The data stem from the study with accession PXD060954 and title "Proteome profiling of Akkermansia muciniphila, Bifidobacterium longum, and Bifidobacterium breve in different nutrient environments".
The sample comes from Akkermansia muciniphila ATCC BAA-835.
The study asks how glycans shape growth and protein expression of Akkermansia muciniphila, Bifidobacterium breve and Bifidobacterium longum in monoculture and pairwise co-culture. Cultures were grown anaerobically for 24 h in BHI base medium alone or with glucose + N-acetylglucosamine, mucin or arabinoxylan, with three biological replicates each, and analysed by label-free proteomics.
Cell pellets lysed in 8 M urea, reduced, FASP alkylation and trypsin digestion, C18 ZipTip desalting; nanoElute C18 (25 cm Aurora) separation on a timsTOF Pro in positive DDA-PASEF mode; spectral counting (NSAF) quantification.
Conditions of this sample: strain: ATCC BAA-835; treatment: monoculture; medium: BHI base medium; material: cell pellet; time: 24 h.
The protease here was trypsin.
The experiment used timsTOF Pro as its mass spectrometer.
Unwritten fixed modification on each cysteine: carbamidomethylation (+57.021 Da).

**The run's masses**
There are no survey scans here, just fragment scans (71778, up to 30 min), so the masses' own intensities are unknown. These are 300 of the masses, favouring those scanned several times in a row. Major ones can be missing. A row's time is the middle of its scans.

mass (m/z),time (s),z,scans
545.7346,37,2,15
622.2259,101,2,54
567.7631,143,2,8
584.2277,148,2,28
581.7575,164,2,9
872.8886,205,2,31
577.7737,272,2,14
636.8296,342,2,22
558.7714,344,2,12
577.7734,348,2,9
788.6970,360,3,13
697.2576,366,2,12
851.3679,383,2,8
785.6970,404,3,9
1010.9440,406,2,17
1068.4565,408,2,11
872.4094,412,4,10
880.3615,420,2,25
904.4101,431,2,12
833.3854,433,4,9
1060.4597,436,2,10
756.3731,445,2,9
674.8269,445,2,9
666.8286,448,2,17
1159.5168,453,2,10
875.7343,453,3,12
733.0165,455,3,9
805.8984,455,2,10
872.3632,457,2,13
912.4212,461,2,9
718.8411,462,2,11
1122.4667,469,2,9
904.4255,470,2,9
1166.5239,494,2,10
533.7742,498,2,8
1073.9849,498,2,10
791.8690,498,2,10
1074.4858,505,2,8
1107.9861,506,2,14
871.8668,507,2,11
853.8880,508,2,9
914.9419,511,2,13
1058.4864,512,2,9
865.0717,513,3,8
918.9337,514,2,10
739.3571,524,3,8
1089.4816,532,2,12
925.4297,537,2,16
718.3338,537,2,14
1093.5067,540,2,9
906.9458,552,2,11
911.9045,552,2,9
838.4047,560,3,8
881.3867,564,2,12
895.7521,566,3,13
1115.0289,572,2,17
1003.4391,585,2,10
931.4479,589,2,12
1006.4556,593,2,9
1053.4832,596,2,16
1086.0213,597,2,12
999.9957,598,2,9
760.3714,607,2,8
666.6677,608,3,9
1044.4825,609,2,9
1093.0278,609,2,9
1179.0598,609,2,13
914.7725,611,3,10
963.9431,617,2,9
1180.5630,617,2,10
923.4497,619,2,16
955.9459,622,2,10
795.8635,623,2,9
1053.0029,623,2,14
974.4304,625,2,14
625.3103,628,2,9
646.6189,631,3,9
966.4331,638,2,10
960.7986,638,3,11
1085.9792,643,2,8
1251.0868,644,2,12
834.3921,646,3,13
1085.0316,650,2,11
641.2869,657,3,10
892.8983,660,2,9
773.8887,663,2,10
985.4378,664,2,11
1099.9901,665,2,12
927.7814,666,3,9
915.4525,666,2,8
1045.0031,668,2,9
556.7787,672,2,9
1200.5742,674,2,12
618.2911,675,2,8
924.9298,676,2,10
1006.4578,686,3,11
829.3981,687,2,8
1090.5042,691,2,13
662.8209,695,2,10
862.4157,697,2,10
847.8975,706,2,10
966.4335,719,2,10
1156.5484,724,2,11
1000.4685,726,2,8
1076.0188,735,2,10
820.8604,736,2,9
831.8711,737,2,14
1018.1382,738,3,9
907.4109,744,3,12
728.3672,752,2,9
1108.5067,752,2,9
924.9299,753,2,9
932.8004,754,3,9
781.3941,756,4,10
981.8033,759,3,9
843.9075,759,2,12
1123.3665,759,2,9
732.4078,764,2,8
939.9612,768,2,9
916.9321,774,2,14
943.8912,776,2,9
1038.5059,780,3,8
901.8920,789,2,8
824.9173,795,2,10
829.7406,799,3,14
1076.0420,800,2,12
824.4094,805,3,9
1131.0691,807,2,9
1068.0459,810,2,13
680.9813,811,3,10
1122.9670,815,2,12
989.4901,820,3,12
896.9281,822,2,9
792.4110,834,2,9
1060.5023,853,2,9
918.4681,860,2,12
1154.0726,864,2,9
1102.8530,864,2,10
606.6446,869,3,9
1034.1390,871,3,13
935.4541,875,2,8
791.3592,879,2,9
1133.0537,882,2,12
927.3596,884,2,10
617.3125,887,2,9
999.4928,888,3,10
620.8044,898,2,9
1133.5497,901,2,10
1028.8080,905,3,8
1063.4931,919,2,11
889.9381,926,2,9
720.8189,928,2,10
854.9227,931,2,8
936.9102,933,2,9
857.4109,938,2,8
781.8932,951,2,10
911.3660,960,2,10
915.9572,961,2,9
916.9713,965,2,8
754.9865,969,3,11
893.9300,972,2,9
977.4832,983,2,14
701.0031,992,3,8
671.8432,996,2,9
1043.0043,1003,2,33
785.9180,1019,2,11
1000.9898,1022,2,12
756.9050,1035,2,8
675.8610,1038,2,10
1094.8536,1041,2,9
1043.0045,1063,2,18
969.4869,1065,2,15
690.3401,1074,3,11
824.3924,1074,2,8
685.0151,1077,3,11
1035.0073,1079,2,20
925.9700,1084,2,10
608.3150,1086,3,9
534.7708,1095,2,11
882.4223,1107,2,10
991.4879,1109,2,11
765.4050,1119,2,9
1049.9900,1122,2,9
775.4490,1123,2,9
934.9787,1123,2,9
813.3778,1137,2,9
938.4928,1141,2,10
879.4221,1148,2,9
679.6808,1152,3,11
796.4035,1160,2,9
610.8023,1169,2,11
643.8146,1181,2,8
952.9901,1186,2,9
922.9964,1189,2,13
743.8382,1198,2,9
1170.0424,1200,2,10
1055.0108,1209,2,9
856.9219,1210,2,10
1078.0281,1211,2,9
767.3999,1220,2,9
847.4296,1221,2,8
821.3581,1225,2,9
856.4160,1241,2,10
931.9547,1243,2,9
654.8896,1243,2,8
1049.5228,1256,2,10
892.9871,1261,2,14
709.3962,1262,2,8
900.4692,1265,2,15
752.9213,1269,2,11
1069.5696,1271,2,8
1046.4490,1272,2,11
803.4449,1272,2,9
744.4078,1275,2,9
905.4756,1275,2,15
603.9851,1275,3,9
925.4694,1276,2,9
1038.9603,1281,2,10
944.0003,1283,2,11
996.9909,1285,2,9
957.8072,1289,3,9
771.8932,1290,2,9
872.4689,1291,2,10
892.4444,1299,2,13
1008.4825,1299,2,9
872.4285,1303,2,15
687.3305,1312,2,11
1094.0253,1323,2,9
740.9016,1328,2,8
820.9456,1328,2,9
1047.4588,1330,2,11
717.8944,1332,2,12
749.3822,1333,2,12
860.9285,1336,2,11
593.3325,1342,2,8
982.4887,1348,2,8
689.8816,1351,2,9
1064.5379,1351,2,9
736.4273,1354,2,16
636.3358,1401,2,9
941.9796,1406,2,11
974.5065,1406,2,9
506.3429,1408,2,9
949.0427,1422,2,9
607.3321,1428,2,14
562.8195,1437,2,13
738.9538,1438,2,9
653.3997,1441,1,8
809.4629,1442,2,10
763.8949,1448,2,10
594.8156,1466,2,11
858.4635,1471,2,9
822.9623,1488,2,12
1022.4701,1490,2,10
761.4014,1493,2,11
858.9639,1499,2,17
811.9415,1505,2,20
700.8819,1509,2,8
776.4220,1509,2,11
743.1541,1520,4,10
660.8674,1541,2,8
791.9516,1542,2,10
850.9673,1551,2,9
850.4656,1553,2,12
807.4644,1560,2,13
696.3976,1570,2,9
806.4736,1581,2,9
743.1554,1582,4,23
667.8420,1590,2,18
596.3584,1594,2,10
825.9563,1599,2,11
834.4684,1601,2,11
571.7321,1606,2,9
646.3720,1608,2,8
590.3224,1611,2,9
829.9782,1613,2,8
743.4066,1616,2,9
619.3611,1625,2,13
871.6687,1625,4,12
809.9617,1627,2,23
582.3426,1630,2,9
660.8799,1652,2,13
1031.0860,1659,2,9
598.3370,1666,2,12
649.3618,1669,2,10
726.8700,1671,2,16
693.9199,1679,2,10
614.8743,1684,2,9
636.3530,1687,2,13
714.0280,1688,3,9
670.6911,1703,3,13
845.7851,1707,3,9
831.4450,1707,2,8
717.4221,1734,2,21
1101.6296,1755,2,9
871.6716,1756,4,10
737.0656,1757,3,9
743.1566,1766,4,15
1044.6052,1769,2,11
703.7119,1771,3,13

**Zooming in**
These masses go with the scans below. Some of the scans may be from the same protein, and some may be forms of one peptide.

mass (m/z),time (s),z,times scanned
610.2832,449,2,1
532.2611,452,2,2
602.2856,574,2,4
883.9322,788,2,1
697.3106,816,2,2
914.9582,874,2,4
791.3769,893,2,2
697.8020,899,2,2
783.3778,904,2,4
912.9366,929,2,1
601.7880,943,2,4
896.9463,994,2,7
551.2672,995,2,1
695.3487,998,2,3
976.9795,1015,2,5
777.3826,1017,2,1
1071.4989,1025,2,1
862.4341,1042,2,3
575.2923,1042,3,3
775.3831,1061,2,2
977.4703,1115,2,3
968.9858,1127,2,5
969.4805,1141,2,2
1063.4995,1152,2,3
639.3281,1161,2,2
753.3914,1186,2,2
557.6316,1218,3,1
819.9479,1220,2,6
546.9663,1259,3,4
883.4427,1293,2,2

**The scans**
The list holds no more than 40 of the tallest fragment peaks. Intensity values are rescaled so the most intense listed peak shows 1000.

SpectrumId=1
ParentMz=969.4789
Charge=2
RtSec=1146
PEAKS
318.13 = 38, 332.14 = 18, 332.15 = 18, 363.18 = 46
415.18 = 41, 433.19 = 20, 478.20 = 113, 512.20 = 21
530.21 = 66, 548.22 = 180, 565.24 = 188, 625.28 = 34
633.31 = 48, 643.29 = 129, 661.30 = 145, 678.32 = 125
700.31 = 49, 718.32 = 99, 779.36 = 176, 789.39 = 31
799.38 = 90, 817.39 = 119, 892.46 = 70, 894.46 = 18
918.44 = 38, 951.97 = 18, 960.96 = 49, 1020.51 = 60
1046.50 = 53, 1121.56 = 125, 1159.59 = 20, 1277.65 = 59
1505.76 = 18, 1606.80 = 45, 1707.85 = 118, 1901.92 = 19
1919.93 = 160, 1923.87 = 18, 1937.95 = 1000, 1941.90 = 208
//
Proposed peptide: TETTDLGVTQLTLSN[+0.9840]GMR
Probability correct: 99%
Ions assigned: {"363.18": "y3+", "478.20": "y4+", "565.24": "y5+", "678.32": "y6+", "779.36": "y7+", "892.46": "y8+", "1020.51": "y9+", "1121.56": "y10+", "1277.65": "y12+", "1505.76": "y14+", "1606.80": "y15+", "1707.85": "y16+", "332.14": "b3+", "433.19": "b4+", "548.22": "b5+", "661.30": "b6+", "718.32": "b7+", "817.39": "b8+", "918.44": "b9+", "1046.50": "b10+", "1159.59": "b11+", "415.18": "b4-H2O+", "530.21": "b5-H2O+", "643.29": "b6-H2O+", "700.31": "b7-H2O+", "799.38": "b8-H2O+", "633.31": "a6+", "789.39": "a8+", "960.96": "p-NH3++", "1937.95": "p+"}

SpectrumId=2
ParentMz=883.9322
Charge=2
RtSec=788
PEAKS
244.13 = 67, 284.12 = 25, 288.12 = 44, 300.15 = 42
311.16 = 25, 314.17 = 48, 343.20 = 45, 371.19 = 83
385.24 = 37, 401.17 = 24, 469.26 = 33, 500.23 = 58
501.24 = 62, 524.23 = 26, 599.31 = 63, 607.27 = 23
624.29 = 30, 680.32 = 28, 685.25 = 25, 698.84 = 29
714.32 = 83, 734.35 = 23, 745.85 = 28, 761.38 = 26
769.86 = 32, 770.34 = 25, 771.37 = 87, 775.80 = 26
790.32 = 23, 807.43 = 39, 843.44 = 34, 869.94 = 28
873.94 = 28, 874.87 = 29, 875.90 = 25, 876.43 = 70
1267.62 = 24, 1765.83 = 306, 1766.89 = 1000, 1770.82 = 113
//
Proposed peptide: VEAAEVDSIQTQADYK
Probability correct: 80%
Competing matches: anything else, 20%
Ions assigned: {"624.29": "y5+", "1267.62": "y11+", "698.84": "y12++", "734.35": "y13++", "769.86": "y14++", "300.15": "b3+", "371.19": "b4+", "500.23": "b5+", "599.31": "b6+", "714.32": "b7+", "607.27": "y5-NH3+", "343.20": "a4+"}

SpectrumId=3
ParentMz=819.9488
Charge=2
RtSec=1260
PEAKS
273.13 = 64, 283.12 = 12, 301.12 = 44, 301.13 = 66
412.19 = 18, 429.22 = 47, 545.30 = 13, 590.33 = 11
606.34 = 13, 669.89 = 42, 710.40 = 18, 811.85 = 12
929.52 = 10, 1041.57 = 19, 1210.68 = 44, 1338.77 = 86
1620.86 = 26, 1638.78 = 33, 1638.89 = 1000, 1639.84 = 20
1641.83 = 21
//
Proposed peptide: NWKPALAAIEQELR
Probability correct: 90%
Ions assigned: {"545.30": "y4+", "929.52": "y8+", "1210.68": "y11+", "1338.77": "y12+", "669.89": "y12++", "301.13": "b2+", "429.22": "b3+", "710.40": "b6+", "283.12": "b2-H2O+", "412.19": "b3-NH3+", "273.13": "a2+", "1638.89": "p+"}

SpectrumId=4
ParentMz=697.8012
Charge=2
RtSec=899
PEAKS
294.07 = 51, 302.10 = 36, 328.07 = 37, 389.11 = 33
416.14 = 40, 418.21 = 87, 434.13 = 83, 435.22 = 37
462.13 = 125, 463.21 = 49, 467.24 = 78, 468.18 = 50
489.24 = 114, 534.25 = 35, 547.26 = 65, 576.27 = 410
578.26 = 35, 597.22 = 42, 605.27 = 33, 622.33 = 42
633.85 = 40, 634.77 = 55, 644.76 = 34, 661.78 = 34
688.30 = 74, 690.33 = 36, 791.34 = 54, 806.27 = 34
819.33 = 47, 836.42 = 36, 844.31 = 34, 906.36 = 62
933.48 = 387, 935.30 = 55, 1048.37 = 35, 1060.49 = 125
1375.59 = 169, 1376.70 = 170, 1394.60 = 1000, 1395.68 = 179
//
Proposed peptide: N[+0.9840]ADCPFISAEGGR
Probability correct: 95%
Ions assigned: {"418.21": "y4+", "489.24": "y5+", "576.27": "y6+", "836.42": "y8+", "933.48": "y9+", "467.24": "y9++", "547.26": "y10++", "302.10": "b3+", "462.13": "b4+", "819.33": "b7+", "906.36": "b8+", "434.13": "a4+", "791.34": "a7+", "1394.60": "p+"}

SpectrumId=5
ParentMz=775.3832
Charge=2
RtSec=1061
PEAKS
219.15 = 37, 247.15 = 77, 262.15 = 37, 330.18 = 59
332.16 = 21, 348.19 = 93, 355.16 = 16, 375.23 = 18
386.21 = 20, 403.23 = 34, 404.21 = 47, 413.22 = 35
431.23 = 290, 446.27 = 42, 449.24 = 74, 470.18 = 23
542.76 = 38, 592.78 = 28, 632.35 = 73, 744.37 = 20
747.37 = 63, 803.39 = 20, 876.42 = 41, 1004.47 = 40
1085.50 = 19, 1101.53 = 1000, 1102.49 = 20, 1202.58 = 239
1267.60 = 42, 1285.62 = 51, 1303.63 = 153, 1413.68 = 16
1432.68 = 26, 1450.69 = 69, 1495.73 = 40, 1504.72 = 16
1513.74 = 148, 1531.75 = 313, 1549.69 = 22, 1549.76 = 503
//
Proposed peptide: VFTTPQEDWAISR
Probability correct: 99%
Ions assigned: {"262.15": "y2+", "375.23": "y3+", "446.27": "y4+", "632.35": "y5+", "747.37": "y6+", "876.42": "y7+", "1004.47": "y8+", "1101.53": "y9+", "1202.58": "y10+", "1303.63": "y11+", "1450.69": "y12+", "247.15": "b2+", "348.19": "b3+", "449.24": "b4+", "803.39": "b7+", "542.76": "y9-NH3++", "592.78": "y10-H2O++", "1285.62": "y11-H2O+", "1432.68": "y12-H2O+", "330.18": "b3-H2O+", "431.23": "b4-H2O+", "219.15": "a2+", "1549.76": "p+", "355.16": "int PQE", "470.18": "int PQED"}

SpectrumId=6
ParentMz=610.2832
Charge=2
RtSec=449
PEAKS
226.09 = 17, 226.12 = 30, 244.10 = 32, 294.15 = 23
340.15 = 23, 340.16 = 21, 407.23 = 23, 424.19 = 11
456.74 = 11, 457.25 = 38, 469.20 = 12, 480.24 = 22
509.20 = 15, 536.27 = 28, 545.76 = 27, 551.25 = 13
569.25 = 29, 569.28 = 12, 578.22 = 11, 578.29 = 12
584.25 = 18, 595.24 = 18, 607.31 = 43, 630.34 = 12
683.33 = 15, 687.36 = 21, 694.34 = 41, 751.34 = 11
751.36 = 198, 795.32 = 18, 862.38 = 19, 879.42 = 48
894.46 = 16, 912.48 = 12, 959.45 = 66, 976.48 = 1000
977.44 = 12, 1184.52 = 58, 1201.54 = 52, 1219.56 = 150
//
Proposed peptide: ENPQGSAEIM[+15.9949]K
Probability correct: 99%
Ions assigned: {"294.15": "y2+", "407.23": "y3+", "536.27": "y4+", "607.31": "y5+", "694.34": "y6+", "751.36": "y7+", "879.42": "y8+", "976.48": "y9+", "545.76": "y10++", "244.10": "b2+", "469.20": "b4+", "630.34": "y6-CH4SO+", "687.36": "y7-CH4SO+", "862.38": "y8-NH3+", "912.48": "y9-CH4SO+", "959.45": "y9-NH3+", "226.09": "b2-H2O+", "509.20": "b5-NH3+", "595.24": "b6-H2O+", "795.32": "b8-H2O+", "578.29": "p-CH4SO++", "1219.56": "p+", "226.12": "int PQ", "340.16": "int NPQ"}

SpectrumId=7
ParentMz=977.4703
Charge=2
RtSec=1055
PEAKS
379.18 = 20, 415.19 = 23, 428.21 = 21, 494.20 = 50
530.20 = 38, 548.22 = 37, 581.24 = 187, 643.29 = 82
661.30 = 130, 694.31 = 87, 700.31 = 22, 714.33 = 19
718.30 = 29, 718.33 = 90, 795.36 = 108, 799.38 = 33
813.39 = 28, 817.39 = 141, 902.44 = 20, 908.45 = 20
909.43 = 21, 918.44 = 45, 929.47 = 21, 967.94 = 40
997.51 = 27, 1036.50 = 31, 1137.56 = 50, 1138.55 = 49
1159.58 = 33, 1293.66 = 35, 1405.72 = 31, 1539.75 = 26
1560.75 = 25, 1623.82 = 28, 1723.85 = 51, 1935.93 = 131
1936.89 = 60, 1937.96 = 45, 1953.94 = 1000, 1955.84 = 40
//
Compared with scan 1, this peptide measures about 15.98 Da heavier. The peaks in common include that scan's b5+, b6+, b7+, b8+, b9+ and b11+. Moved by the same mass: that scan's y4+ to 494.20, y5+ to 581.24, y6+ to 694.31, y7+ to 795.36, y8+ to 908.45.
Proposed peptide: TETTDLGVTQLTLSN[+0.9840]GM[+15.9949]R
Probability correct: 98%
Ions assigned: {"379.18": "y3+", "494.20": "y4+", "581.24": "y5+", "694.31": "y6+", "795.36": "y7+", "908.45": "y8+", "1036.50": "y9+", "1137.56": "y10+", "1293.66": "y12+", "1723.85": "y16+", "548.22": "b5+", "661.30": "b6+", "718.33": "b7+", "817.39": "b8+", "918.44": "b9+", "1159.58": "b11+", "415.19": "b4-H2O+", "530.20": "b5-H2O+", "643.29": "b6-H2O+", "700.31": "b7-H2O+", "799.38": "b8-H2O+", "1953.94": "p+"}

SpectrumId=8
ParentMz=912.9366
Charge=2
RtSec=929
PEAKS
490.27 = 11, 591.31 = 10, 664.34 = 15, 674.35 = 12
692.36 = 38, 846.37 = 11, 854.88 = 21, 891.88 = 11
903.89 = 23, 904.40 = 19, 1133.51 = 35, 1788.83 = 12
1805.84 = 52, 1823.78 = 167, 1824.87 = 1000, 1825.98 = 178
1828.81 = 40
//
Proposed peptide: DKVFTTPQEDW[+31.9898]AISR
Probability correct: 35%
Competing matches: anything else, 65%
Ions assigned: {"664.34": "y5+", "1133.51": "y9+", "490.27": "b4+", "591.31": "b5+", "692.36": "b6+", "674.35": "b6-H2O+", "1824.87": "p+"}

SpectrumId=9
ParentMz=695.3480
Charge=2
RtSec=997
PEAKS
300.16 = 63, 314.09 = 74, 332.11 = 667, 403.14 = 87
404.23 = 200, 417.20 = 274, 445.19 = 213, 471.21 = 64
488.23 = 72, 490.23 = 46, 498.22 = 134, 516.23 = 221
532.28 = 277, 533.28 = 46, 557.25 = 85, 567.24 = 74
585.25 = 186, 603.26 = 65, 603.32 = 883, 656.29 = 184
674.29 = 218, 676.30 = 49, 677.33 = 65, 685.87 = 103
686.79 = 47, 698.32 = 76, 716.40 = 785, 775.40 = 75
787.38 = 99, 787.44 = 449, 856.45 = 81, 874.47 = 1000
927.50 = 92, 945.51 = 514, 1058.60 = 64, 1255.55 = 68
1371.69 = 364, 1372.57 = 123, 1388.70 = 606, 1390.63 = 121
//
Proposed peptide: SEDLASAIAQSAAR
Probability correct: 99%
Ions assigned: {"404.23": "y4+", "532.28": "y5+", "603.32": "y6+", "716.40": "y7+", "787.44": "y8+", "874.47": "y9+", "945.51": "y10+", "1058.60": "y11+", "332.11": "b3+", "445.19": "b4+", "516.23": "b5+", "603.26": "b6+", "674.29": "b7+", "787.38": "b8+", "856.45": "y9-H2O+", "927.50": "y10-H2O+", "314.09": "b3-H2O+", "498.22": "b5-H2O+", "585.25": "b6-H2O+", "656.29": "b7-H2O+", "417.20": "a4+"}

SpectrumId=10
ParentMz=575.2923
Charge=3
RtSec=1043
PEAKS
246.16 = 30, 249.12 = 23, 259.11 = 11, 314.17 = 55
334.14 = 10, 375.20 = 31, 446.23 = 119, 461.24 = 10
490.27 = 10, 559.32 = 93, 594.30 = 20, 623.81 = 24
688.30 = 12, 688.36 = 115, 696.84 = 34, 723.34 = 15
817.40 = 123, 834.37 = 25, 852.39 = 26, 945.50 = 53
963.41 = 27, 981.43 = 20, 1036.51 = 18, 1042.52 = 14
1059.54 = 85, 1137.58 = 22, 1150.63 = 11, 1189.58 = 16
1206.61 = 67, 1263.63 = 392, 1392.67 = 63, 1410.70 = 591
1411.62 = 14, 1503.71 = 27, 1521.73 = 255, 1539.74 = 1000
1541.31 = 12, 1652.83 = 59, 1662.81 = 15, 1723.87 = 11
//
Proposed peptide: AIEFGFNKEELAEAR
Probability correct: 99%
Ions assigned: {"246.16": "y2+", "375.20": "y3+", "446.23": "y4+", "559.32": "y5+", "688.36": "y6+", "817.40": "y7+", "945.50": "y8+", "1059.54": "y9+", "1206.61": "y10+", "1263.63": "y11+", "1410.70": "y12+", "1539.74": "y13+", "1652.83": "y14+", "314.17": "b3+", "461.24": "b4+", "1036.51": "b9+", "1042.52": "y9-NH3+", "1189.58": "y10-NH3+", "623.81": "y11-NH3++", "1521.73": "y13-H2O+", "1723.87": "p+", "334.14": "int EFG"}

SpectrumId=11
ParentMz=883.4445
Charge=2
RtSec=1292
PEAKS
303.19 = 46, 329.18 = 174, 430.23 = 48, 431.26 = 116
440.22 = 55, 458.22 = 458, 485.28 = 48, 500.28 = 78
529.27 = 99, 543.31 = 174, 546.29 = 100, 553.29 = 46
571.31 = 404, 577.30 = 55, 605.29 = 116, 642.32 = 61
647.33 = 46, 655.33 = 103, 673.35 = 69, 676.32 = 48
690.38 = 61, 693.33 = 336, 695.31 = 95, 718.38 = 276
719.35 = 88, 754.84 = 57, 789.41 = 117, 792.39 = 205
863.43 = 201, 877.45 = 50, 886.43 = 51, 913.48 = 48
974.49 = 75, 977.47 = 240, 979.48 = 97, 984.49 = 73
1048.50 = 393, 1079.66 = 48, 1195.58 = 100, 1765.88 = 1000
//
Proposed peptide: ASGLELFANAVM[+15.9949]N[+0.9840]GGGLK
Probability correct: 98%
Ions assigned: {"431.26": "y5+", "546.29": "y6+", "693.33": "y7+", "792.39": "y8+", "863.43": "y9+", "977.47": "y10+", "1048.50": "y11+", "1195.58": "y12+", "719.35": "y14++", "329.18": "b4+", "458.22": "b5+", "571.31": "b6+", "718.38": "b7+", "789.41": "b8+", "974.49": "b10+", "529.27": "y6-NH3+", "913.48": "y10-CH4SO+", "440.22": "b5-H2O+", "553.29": "b6-H2O+", "886.43": "b9-NH3+", "430.23": "a5+", "543.31": "a6+", "1765.88": "p+"}

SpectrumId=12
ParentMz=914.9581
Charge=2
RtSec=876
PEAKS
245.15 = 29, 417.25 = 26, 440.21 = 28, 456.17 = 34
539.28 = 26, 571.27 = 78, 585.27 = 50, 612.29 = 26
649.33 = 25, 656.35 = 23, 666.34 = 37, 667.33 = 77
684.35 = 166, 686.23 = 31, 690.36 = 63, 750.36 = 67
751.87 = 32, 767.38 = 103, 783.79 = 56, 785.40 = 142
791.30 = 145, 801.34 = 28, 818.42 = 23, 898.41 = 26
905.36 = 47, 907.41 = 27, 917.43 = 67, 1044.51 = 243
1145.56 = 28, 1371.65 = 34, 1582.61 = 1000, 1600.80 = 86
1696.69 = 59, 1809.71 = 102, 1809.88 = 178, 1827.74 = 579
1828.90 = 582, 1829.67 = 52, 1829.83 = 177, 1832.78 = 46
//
Proposed peptide: EVVENLTPEQCQAALK
Probability correct: 90%
Ions assigned: {"690.36": "y6+", "818.42": "y7+", "1044.51": "y9+", "1145.56": "y10+", "1600.80": "y14+", "571.27": "b5+", "684.35": "b6+", "785.40": "b7+", "666.34": "b6-H2O+", "667.33": "b6-NH3+", "767.38": "b7-H2O+", "1828.90": "p+"}

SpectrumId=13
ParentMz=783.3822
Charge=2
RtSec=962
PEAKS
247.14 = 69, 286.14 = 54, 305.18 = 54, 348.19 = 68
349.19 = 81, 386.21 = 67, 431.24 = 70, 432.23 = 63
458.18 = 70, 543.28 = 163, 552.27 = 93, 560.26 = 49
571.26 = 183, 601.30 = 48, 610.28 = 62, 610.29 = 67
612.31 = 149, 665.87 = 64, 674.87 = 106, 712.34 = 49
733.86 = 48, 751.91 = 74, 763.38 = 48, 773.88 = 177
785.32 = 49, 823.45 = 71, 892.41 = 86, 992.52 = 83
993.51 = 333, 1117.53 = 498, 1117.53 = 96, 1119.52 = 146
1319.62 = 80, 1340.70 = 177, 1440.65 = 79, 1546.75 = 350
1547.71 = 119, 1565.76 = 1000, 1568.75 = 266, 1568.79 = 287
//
Compared with scan 5, the neutral mass is about 16.00 Da heavier. Recurring here: scan 5's b2+ and b3+. Moved by the same mass: scan 5's y6+ to 763.38, y7+ to 892.41, y9+ to 1117.53, y11+ to 1319.62.
Proposed peptide: VFTTPQEDW[+15.9949]AISR
Probability correct: 65%
Competing matches: anything else, 35%
Ions assigned: {"763.38": "y6+", "892.41": "y7+", "1117.53": "y9+", "1319.62": "y11+", "733.86": "y12++", "247.14": "b2+", "348.19": "b3+", "431.24": "b4-H2O+", "1565.76": "p+"}

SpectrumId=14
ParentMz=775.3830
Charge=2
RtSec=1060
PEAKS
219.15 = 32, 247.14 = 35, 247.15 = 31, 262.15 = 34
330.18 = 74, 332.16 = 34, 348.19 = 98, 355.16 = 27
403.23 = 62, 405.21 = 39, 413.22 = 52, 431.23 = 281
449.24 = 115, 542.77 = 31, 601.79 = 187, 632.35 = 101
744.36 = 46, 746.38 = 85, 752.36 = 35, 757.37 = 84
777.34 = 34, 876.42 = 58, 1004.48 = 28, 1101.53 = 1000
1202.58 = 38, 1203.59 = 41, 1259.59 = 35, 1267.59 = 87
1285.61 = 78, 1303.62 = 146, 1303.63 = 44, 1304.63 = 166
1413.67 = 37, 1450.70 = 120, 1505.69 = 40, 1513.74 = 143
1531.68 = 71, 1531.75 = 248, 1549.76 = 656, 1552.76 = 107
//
The same precursor as scan 5 and at about the same time. The peaks in common include scan 5's y2+, y5+, y7+, y8+, y9+, y10+, y11+ and y12+.
Proposed peptide: VFTTPQEDWAISR
Probability correct: 99%
Ions assigned: {"262.15": "y2+", "632.35": "y5+", "876.42": "y7+", "1004.48": "y8+", "1101.53": "y9+", "1202.58": "y10+", "601.79": "y10++", "1303.63": "y11+", "1450.70": "y12+", "247.14": "b2+", "348.19": "b3+", "449.24": "b4+", "542.77": "y9-NH3++", "1285.61": "y11-H2O+", "330.18": "b3-H2O+", "431.23": "b4-H2O+", "219.15": "a2+", "1549.76": "p+", "1203.59": "y10+ 13C"}

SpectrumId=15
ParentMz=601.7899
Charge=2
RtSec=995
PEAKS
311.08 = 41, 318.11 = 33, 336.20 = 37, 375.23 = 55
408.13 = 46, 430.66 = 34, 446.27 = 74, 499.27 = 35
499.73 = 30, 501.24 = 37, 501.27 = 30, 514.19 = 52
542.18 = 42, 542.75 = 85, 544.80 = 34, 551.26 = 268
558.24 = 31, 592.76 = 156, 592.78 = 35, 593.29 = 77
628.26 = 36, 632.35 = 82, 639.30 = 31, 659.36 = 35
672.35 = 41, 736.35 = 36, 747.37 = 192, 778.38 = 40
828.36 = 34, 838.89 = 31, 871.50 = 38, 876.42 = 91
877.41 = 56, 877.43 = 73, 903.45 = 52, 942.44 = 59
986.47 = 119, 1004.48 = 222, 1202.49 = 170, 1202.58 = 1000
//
Compared with scan 14, the neutral mass is about 347.19 Da lighter. The peaks in common include that scan's y5+, y7+ and y8+.
Proposed peptide: TPQEDWAISR
Probability correct: 99%
Ions assigned: {"446.27": "y4+", "632.35": "y5+", "747.37": "y6+", "876.42": "y7+", "1004.48": "y8+", "551.26": "y9++", "986.47": "y8-H2O+", "542.75": "y9-NH3++", "592.78": "p-H2O++", "1202.58": "p+"}

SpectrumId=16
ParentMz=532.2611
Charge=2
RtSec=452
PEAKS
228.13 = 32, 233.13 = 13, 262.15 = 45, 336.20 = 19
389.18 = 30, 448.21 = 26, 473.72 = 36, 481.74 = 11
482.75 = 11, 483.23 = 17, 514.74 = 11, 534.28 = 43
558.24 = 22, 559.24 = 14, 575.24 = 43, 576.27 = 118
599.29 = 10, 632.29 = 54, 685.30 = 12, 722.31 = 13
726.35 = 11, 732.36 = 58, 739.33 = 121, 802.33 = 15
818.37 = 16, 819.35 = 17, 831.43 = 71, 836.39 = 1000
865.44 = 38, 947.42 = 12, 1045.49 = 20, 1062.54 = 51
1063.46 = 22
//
Proposed peptide: VQPYQADSR
Probability correct: 99%
Ions assigned: {"262.15": "y2+", "448.21": "y4+", "576.27": "y5+", "739.33": "y6+", "836.39": "y7+", "228.13": "b2+", "559.24": "y5-NH3+", "722.31": "y6-NH3+", "947.42": "y8-NH3+", "473.72": "y8-H2O++", "389.18": "int QPY", "575.24": "int PYQAD"}

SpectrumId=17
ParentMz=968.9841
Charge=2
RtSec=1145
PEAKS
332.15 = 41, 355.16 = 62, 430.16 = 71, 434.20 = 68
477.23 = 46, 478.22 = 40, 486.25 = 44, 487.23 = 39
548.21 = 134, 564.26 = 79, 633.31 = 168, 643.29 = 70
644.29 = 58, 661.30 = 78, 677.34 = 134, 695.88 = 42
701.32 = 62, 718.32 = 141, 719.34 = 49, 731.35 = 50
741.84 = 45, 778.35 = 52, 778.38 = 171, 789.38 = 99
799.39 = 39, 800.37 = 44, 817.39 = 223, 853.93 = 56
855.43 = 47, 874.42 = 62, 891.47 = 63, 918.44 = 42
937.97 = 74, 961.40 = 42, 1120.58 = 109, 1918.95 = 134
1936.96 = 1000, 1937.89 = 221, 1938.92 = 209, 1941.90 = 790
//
Against scan 1, the neutral mass is about 0.99 Da lighter. The peaks in common include scan 1's b3+, b5+, b6+, b7+, b8+ and b9+. Shifted by that mass: scan 1's y4+ to 477.23, y5+ to 564.26, y6+ to 677.34, y7+ to 778.38, y8+ to 891.47.
Proposed peptide: TETTDLGVTQLTLSNGMR
Probability correct: 99%
Ions assigned: {"477.23": "y4+", "564.26": "y5+", "677.34": "y6+", "778.38": "y7+", "891.47": "y8+", "1120.58": "y10+", "853.93": "y16++", "332.15": "b3+", "548.21": "b5+", "661.30": "b6+", "718.32": "b7+", "817.39": "b8+", "918.44": "b9+", "643.29": "b6-H2O+", "799.39": "b8-H2O+", "633.31": "a6+", "1936.96": "p+"}

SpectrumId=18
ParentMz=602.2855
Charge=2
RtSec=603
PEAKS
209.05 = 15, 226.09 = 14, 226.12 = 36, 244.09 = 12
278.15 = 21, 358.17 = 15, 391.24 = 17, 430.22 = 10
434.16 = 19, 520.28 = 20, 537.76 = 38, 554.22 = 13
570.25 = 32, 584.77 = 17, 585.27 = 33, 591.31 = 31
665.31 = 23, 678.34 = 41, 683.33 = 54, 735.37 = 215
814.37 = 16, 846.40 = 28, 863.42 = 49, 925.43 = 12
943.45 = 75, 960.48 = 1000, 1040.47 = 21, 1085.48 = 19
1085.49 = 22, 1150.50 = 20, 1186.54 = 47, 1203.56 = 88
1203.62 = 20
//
Relative to scan 6, the neutral mass is about 16.00 Da lighter. Recurring here: scan 6's b2+. Moved by the same mass: that scan's y2+ to 278.15, y3+ to 391.24, y4+ to 520.28, y5+ to 591.31, y6+ to 678.34.
Proposed peptide: ENPQGSAEIMK
Probability correct: 99%
Ions assigned: {"278.15": "y2+", "391.24": "y3+", "520.28": "y4+", "591.31": "y5+", "678.34": "y6+", "735.37": "y7+", "863.42": "y8+", "960.48": "y9+", "537.76": "y10++", "244.09": "b2+", "846.40": "y8-NH3+", "943.45": "y9-NH3+", "1203.56": "p+", "226.12": "int PQ", "570.25": "int PQGSAE"}

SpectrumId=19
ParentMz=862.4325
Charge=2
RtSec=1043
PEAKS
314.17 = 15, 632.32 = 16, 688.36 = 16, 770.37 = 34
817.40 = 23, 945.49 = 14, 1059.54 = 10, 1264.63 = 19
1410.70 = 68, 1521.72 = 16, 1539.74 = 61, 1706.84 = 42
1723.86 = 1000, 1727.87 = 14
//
Same neutral mass as scan 10, at another charge and at about the same time. Recurring here: that scan's b3+, y6+, y7+, y8+, y9+, y12+ and y13+.
Proposed peptide: AIEFGFNKEELAEAR
Probability correct: 99%
Ions assigned: {"688.36": "y6+", "817.40": "y7+", "945.49": "y8+", "1059.54": "y9+", "632.32": "y11++", "1410.70": "y12+", "1539.74": "y13+", "770.37": "y13++", "314.17": "b3+", "1521.72": "y13-H2O+", "1723.86": "p+"}

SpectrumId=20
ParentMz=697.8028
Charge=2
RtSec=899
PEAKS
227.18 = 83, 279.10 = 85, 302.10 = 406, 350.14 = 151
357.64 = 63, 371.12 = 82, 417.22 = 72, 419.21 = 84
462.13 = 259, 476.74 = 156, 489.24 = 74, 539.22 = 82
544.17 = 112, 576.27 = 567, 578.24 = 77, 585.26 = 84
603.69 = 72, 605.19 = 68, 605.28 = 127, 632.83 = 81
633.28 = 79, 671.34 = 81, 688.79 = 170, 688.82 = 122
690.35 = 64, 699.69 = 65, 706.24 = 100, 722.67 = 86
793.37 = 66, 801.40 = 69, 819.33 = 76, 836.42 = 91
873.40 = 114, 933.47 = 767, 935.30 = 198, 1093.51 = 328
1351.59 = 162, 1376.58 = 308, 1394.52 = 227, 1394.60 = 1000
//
Same precursor as scan 4 and at about the same time. Shared peaks include that scan's b3+, b4+, b7+, y5+, y6+, y8+ and y9+.
Proposed peptide: N[+0.9840]ADCPFISAEGGR
Probability correct: 95%
Ions assigned: {"489.24": "y5+", "576.27": "y6+", "836.42": "y8+", "933.47": "y9+", "1093.51": "y10+", "302.10": "b3+", "462.13": "b4+", "706.24": "b6+", "819.33": "b7+", "671.34": "y7-H2O+", "688.79": "p-H2O++", "1394.60": "p+"}

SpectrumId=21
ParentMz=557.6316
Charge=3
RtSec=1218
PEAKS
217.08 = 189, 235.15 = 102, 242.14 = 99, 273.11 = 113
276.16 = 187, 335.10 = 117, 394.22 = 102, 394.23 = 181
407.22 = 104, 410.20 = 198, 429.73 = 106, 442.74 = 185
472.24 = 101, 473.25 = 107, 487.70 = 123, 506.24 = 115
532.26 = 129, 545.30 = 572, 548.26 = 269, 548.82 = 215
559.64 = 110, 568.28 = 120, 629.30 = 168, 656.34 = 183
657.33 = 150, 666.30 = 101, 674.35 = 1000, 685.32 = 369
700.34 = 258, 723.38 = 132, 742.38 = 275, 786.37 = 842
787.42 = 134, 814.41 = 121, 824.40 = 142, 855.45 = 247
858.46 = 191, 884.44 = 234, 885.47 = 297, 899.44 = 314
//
Proposed peptide: NW[+31.9898]KPALAAIEQELR
Probability correct: 35%
Competing matches: anything else, 65%
Ions assigned: {"545.30": "y4+", "674.35": "y5+", "787.42": "y6+", "394.22": "y6++", "858.46": "y7+", "429.73": "y7++", "629.30": "b5+", "742.38": "b6+", "407.22": "b7++", "884.44": "b8+", "442.74": "b8++", "656.34": "y5-H2O+", "657.33": "y5-NH3+"}

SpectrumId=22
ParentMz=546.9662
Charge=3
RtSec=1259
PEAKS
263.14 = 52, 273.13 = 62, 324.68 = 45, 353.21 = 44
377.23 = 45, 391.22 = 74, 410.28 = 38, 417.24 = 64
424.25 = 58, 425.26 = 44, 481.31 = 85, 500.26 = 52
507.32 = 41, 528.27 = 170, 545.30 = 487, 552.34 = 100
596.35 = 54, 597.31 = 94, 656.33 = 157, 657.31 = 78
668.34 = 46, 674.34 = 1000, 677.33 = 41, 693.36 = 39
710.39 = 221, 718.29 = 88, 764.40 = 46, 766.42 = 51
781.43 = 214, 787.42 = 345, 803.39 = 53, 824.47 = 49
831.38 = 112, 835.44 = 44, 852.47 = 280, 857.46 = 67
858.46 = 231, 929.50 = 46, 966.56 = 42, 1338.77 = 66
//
The same neutral mass as scan 3, at another charge and at about the same time. The peaks in common include scan 3's b6+, y4+, y8+ and y12+.
Proposed peptide: NWKPALAAIEQELR
Probability correct: 99%
Ions assigned: {"417.24": "y3+", "545.30": "y4+", "674.34": "y5+", "787.42": "y6+", "858.46": "y7+", "929.50": "y8+", "1338.77": "y12+", "597.31": "b5+", "710.39": "b6+", "781.43": "b7+", "391.22": "b7++", "852.47": "b8+", "528.27": "y4-NH3+", "656.33": "y5-H2O+", "657.31": "y5-NH3+", "693.36": "b6-NH3+", "764.40": "b7-NH3+", "835.44": "b8-NH3+", "273.13": "a2+", "824.47": "a8+", "410.28": "int KPAL", "424.25": "int PALAA"}

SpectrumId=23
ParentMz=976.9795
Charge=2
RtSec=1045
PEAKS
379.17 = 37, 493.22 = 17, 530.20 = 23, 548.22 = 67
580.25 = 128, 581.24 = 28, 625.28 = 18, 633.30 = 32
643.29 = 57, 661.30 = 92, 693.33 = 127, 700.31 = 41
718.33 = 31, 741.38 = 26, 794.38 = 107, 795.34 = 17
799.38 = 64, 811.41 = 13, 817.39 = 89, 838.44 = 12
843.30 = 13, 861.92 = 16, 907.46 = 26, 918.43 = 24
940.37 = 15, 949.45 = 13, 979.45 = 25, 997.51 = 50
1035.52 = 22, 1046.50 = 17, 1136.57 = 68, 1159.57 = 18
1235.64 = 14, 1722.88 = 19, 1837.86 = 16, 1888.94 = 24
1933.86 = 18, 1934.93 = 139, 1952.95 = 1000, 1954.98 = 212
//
Against scan 7, the neutral mass is about 0.98 Da lighter. The peaks in common include that scan's b5+, b6+, b7+, b8+, b9+, b11+ and y3+. Moved by the same mass: scan 7's y4+ to 493.22, y5+ to 580.25, y6+ to 693.33, y7+ to 794.38, y8+ to 907.46.
Proposed peptide: TETTDLGVTQLTLSNGM[+15.9949]R
Probability correct: 99%
Ions assigned: {"379.17": "y3+", "493.22": "y4+", "580.25": "y5+", "693.33": "y6+", "794.38": "y7+", "907.46": "y8+", "1035.52": "y9+", "1136.57": "y10+", "1235.64": "y11+", "811.41": "y15++", "1722.88": "y16+", "548.22": "b5+", "661.30": "b6+", "718.33": "b7+", "817.39": "b8+", "918.43": "b9+", "1046.50": "b10+", "1159.57": "b11+", "530.20": "b5-H2O+", "643.29": "b6-H2O+", "700.31": "b7-H2O+", "799.38": "b8-H2O+", "1952.95": "p+"}

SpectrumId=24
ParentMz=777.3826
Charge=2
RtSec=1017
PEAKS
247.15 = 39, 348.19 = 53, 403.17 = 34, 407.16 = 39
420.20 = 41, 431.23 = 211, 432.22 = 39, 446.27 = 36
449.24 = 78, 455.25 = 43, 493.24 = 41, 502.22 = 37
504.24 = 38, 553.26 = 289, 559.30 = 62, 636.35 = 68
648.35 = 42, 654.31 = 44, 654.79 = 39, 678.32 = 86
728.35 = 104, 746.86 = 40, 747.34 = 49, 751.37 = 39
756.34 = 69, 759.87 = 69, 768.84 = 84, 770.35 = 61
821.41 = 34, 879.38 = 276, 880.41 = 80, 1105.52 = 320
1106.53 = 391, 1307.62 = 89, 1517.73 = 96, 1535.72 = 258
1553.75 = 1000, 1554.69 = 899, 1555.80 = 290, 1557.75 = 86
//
Against scan 5, this peptide measures about 4.00 Da heavier. The peaks in common include that scan's b2+, b3+, b4+ and y4+. Moved by the same mass: that scan's y5+ to 636.35, y6+ to 751.37, y7+ to 880.41, y9+ to 1105.52, y11+ to 1307.62.
Proposed peptide: VFTTPQEDW[+3.9949]AISR
Probability correct: 90%
Ions assigned: {"446.27": "y4+", "636.35": "y5+", "751.37": "y6+", "880.41": "y7+", "1105.52": "y9+", "553.26": "y9++", "1307.62": "y11+", "654.31": "y11++", "247.15": "b2+", "348.19": "b3+", "449.24": "b4+", "431.23": "b4-H2O+", "1106.53": "y9+ 13C"}

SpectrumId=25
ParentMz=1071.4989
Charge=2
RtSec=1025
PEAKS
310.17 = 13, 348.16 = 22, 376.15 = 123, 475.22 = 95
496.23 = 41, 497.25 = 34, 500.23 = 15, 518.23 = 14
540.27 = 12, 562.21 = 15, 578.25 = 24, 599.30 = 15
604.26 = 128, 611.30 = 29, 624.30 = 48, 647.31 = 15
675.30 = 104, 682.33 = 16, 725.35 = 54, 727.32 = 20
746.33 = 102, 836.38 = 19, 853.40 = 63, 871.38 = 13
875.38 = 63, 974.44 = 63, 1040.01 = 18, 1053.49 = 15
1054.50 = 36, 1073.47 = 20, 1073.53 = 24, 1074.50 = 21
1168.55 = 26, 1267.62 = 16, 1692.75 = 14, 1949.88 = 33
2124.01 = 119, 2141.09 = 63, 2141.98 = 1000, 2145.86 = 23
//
Proposed peptide: M[+15.9949]DIVEAAEVDSIQTQADYK
Probability correct: 99%
Ions assigned: {"310.17": "y2+", "496.23": "y4+", "624.30": "y5+", "725.35": "y6+", "853.40": "y7+", "1168.55": "y10+", "1267.62": "y11+", "376.15": "b3+", "475.22": "b4+", "604.26": "b5+", "675.30": "b6+", "746.33": "b7+", "875.38": "b8+", "974.44": "b9+", "836.38": "y7-NH3+", "611.30": "b6-CH4SO+", "348.16": "a3+", "2141.98": "p+"}

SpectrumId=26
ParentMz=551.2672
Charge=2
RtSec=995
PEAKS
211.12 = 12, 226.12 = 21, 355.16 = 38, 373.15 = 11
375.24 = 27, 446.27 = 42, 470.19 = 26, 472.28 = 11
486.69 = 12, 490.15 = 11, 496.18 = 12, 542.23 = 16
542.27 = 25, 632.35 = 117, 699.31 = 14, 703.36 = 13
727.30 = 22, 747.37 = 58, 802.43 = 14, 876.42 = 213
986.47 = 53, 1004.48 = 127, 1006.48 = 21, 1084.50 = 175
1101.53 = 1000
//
Relative to scan 15, the neutral mass is about 101.05 Da lighter. Recurring here: that scan's y4+, y5+, y6+, y7+ and y8+.
Proposed peptide: PQEDWAISR
Probability correct: 99%
Ions assigned: {"375.24": "y3+", "446.27": "y4+", "632.35": "y5+", "747.37": "y6+", "876.42": "y7+", "1004.48": "y8+", "226.12": "b2+", "355.16": "b3+", "470.19": "b4+", "727.30": "b6+", "986.47": "y8-H2O+", "699.31": "a6+", "542.27": "p-H2O++", "1101.53": "p+", "373.15": "int DWA"}

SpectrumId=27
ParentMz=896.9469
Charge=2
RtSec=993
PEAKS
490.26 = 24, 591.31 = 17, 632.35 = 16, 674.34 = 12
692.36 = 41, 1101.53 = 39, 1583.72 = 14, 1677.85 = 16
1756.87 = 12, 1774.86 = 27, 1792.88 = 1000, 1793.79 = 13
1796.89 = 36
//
Against scan 5, this peptide measures about 243.13 Da heavier. Shared peaks include that scan's y5+ and y9+. Moved by the same mass: that scan's b2+ to 490.26 (b4+ here), b3+ to 591.31 (b5+ here), b4+ to 692.36 (b6+ here).
Proposed peptide: DKVFTTPQEDWAISR
Probability correct: 90%
Ions assigned: {"632.35": "y5+", "1101.53": "y9+", "1677.85": "y14+", "490.26": "b4+", "591.31": "b5+", "692.36": "b6+", "674.34": "b6-H2O+", "1792.88": "p+"}

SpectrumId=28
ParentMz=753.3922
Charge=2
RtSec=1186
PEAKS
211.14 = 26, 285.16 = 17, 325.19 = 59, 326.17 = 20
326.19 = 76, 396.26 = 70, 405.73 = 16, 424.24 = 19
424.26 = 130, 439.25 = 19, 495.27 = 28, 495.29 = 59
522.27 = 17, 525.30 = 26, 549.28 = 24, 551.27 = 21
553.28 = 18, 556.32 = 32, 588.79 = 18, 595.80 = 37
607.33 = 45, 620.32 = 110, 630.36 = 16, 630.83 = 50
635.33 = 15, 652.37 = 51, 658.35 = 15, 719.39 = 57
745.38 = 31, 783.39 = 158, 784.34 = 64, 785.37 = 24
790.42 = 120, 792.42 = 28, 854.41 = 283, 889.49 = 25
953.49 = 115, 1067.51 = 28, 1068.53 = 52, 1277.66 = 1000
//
Proposed peptide: DIPLNVAYAM[+15.9949]LNR
Probability correct: 99%
Ions assigned: {"549.28": "y4+", "620.32": "y5+", "783.39": "y6+", "854.41": "y7+", "953.49": "y8+", "1067.51": "y9+", "1277.66": "y11+", "326.17": "b3+", "439.25": "b4+", "652.37": "b6+", "556.32": "y5-CH4SO+", "719.39": "y6-CH4SO+", "790.42": "y7-CH4SO+", "889.49": "y8-CH4SO+", "630.83": "y11-NH3++", "635.33": "b6-NH3+", "211.14": "int IP", "285.16": "int NVA", "325.19": "int PLN", "424.26": "int PLNV", "495.29": "int PLNVA", "658.35": "int PLNVAY"}

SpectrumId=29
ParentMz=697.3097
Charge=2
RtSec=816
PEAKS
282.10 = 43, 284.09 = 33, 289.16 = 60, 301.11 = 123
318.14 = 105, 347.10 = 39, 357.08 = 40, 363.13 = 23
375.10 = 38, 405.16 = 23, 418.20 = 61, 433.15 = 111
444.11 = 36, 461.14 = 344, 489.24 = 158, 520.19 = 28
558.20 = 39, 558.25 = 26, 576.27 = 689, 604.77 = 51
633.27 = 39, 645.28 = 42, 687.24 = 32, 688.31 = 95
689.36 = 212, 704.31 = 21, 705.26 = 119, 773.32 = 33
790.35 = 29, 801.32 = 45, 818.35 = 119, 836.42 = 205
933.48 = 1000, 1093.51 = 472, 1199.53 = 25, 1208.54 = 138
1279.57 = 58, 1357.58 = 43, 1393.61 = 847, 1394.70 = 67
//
Compared with scan 4, this peptide measures about 0.98 Da lighter. Shared peaks include that scan's y4+, y5+, y6+, y8+ and y9+. Shifted by that mass: scan 4's b3+ to 301.11, b4+ to 461.14, b7+ to 818.35.
Proposed peptide: NADCPFISAEGGR
Probability correct: 99%
Ions assigned: {"289.16": "y3+", "418.20": "y4+", "489.24": "y5+", "576.27": "y6+", "689.36": "y7+", "836.42": "y8+", "933.48": "y9+", "1093.51": "y10+", "1208.54": "y11+", "604.77": "y11++", "1279.57": "y12+", "301.11": "b3+", "461.14": "b4+", "558.20": "b5+", "705.26": "b6+", "818.35": "b7+", "284.09": "b3-NH3+", "444.11": "b4-NH3+", "801.32": "b7-NH3+", "433.15": "a4+", "790.35": "a7+", "688.31": "p-H2O++", "1393.61": "p+", "347.10": "int ADC"}

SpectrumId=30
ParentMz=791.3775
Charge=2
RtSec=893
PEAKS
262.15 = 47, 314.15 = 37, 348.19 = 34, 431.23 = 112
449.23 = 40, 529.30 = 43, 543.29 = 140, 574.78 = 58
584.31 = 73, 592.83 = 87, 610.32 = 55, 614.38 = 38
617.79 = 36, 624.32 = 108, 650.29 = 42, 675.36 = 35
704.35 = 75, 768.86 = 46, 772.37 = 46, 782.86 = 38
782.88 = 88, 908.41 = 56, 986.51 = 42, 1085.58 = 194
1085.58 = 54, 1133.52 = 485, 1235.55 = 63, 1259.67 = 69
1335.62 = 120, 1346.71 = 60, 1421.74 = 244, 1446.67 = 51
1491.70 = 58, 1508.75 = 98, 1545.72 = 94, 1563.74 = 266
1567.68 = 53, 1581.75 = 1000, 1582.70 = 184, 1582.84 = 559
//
Proposed peptide: VFTTPQEDW[+31.9898]AISR
Probability correct: 35%
Competing matches: anything else, 65%
Ions assigned: {"262.15": "y2+", "908.41": "y7+", "1133.52": "y9+", "617.79": "y10++", "1335.62": "y11+", "348.19": "b3+", "449.23": "b4+", "431.23": "b4-H2O+", "782.86": "p-NH3++", "1581.75": "p+"}

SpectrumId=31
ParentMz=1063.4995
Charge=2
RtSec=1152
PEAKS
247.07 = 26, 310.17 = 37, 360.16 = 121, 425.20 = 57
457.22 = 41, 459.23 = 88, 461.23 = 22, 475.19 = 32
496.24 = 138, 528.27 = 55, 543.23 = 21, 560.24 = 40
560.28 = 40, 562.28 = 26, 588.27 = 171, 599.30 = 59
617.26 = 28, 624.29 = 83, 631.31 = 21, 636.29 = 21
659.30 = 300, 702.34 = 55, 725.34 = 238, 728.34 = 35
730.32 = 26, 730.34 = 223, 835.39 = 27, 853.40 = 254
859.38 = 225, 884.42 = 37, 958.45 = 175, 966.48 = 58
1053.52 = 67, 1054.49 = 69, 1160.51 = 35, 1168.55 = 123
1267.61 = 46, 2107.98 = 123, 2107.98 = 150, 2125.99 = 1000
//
Compared with scan 25, this peptide measures about 16.00 Da lighter. The peaks in common include scan 25's y2+, y4+, y5+, y6+, y7+, y10+ and y11+. Shifted by that mass: scan 25's b3+ to 360.16, b4+ to 459.23, b5+ to 588.27, b6+ to 659.30, b7+ to 730.34.
Proposed peptide: MDIVEAAEVDSIQTQADYK
Probability correct: 99%
Ions assigned: {"310.17": "y2+", "425.20": "y3+", "496.24": "y4+", "624.29": "y5+", "725.34": "y6+", "853.40": "y7+", "966.48": "y8+", "1053.52": "y9+", "1168.55": "y10+", "1267.61": "y11+", "247.07": "b2+", "360.16": "b3+", "459.23": "b4+", "588.27": "b5+", "659.30": "b6+", "730.34": "b7+", "859.38": "b8+", "958.45": "b9+", "1160.51": "b11+", "835.39": "y7-H2O+", "631.31": "a6+", "702.34": "a7+", "1054.49": "p-H2O++", "2125.99": "p+"}

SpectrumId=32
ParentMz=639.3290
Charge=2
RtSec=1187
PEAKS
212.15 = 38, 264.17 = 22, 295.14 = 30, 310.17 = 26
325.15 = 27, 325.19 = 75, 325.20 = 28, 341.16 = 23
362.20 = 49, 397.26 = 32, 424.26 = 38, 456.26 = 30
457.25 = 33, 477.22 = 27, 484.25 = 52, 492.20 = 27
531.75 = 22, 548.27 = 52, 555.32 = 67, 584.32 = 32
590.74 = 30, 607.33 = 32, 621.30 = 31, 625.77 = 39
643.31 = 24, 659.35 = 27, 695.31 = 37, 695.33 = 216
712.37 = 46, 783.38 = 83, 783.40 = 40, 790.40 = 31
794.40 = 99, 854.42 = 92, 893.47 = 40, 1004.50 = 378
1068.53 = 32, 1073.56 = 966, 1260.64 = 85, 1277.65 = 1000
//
Proposed peptide: none found

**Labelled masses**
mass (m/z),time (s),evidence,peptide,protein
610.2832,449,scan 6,ENPQGSAEIM[+15.9949]K,Peptidase M16 domain protein (B2UPD6)
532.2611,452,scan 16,VQPYQADSR,Peptidase M16 domain protein (B2UPD6)
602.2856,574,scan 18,ENPQGSAEIMK,Peptidase M16 domain protein (B2UPD6)
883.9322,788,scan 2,VEAAEVDSIQTQADYK (uncertain),"Peptidase M16 domain protein (B2UPD6), if the peptide is right"
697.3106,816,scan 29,NADCPFISAEGGR,Peptidase M16 domain protein (B2UPD6)
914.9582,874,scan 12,EVVENLTPEQCQAALK,Peptidase M16 domain protein (B2UPD6)
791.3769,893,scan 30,VFTTPQEDW[+31.9898]AISR (only a guess),"Peptidase M16 domain protein (B2UPD6), if the peptide is right"
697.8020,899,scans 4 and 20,N[+0.9840]ADCPFISAEGGR,Peptidase M16 domain protein (B2UPD6)
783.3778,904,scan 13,VFTTPQEDW[+15.9949]AISR (uncertain),"Peptidase M16 domain protein (B2UPD6), if the peptide is right"
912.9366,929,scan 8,DKVFTTPQEDW[+31.9898]AISR (only a guess),"Peptidase M16 domain protein (B2UPD6), if the peptide is right"
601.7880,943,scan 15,TPQEDWAISR,Peptidase M16 domain protein (B2UPD6)
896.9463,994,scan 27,DKVFTTPQEDWAISR,Peptidase M16 domain protein (B2UPD6)
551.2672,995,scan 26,PQEDWAISR,Peptidase M16 domain protein (B2UPD6)
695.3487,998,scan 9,SEDLASAIAQSAAR,Peptidase M16 domain protein (B2UPD6)
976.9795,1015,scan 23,TETTDLGVTQLTLSNGM[+15.9949]R,Peptidase M16 domain protein (B2UPD6)
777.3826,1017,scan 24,VFTTPQEDW[+3.9949]AISR,Peptidase M16 domain protein (B2UPD6)
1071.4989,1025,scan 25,M[+15.9949]DIVEAAEVDSIQTQADYK,Peptidase M16 domain protein (B2UPD6)
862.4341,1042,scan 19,AIEFGFNKEELAEAR,Peptidase M16 domain protein (B2UPD6)
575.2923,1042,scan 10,AIEFGFNKEELAEAR,Peptidase M16 domain protein (B2UPD6)
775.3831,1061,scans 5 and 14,VFTTPQEDWAISR,Peptidase M16 domain protein (B2UPD6)
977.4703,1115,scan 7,TETTDLGVTQLTLSN[+0.9840]GM[+15.9949]R,Peptidase M16 domain protein (B2UPD6)
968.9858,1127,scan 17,TETTDLGVTQLTLSNGMR,Peptidase M16 domain protein (B2UPD6)
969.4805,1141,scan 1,TETTDLGVTQLTLSN[+0.9840]GMR,Peptidase M16 domain protein (B2UPD6)
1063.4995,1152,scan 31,MDIVEAAEVDSIQTQADYK,Peptidase M16 domain protein (B2UPD6)
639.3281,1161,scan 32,unknown,-
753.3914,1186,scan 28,DIPLNVAYAM[+15.9949]LNR,Peptidase M16 domain protein (B2UPD6)
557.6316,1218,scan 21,NW[+31.9898]KPALAAIEQELR (only a guess),"Peptidase M16 domain protein (B2UPD6), if the peptide is right"
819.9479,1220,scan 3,NWKPALAAIEQELR,Peptidase M16 domain protein (B2UPD6)
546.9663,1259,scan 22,NWKPALAAIEQELR,Peptidase M16 domain protein (B2UPD6)
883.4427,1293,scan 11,ASGLELFANAVM[+15.9949]N[+0.9840]GGGLK,Peptidase M16 domain protein (B2UPD6)

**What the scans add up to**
- Scans 1, 3, 4, 5, 6, 7, 9, 10, 11, 12, 14, 15, 16, 17, 18, 19, 20, 22, 23, 24, 25, 26, 27, 28, 29 and 31: 15 peptides of Peptidase M16 domain protein (Amuc_0576, B2UPD6). These scans cover residues 284-296, 304-349, 351-365, 384-428, 445-455, 465-473, 490-507 and 537-554 of its 1442 residues. Scans 2, 8, 13, 21 and 30 may belong here too.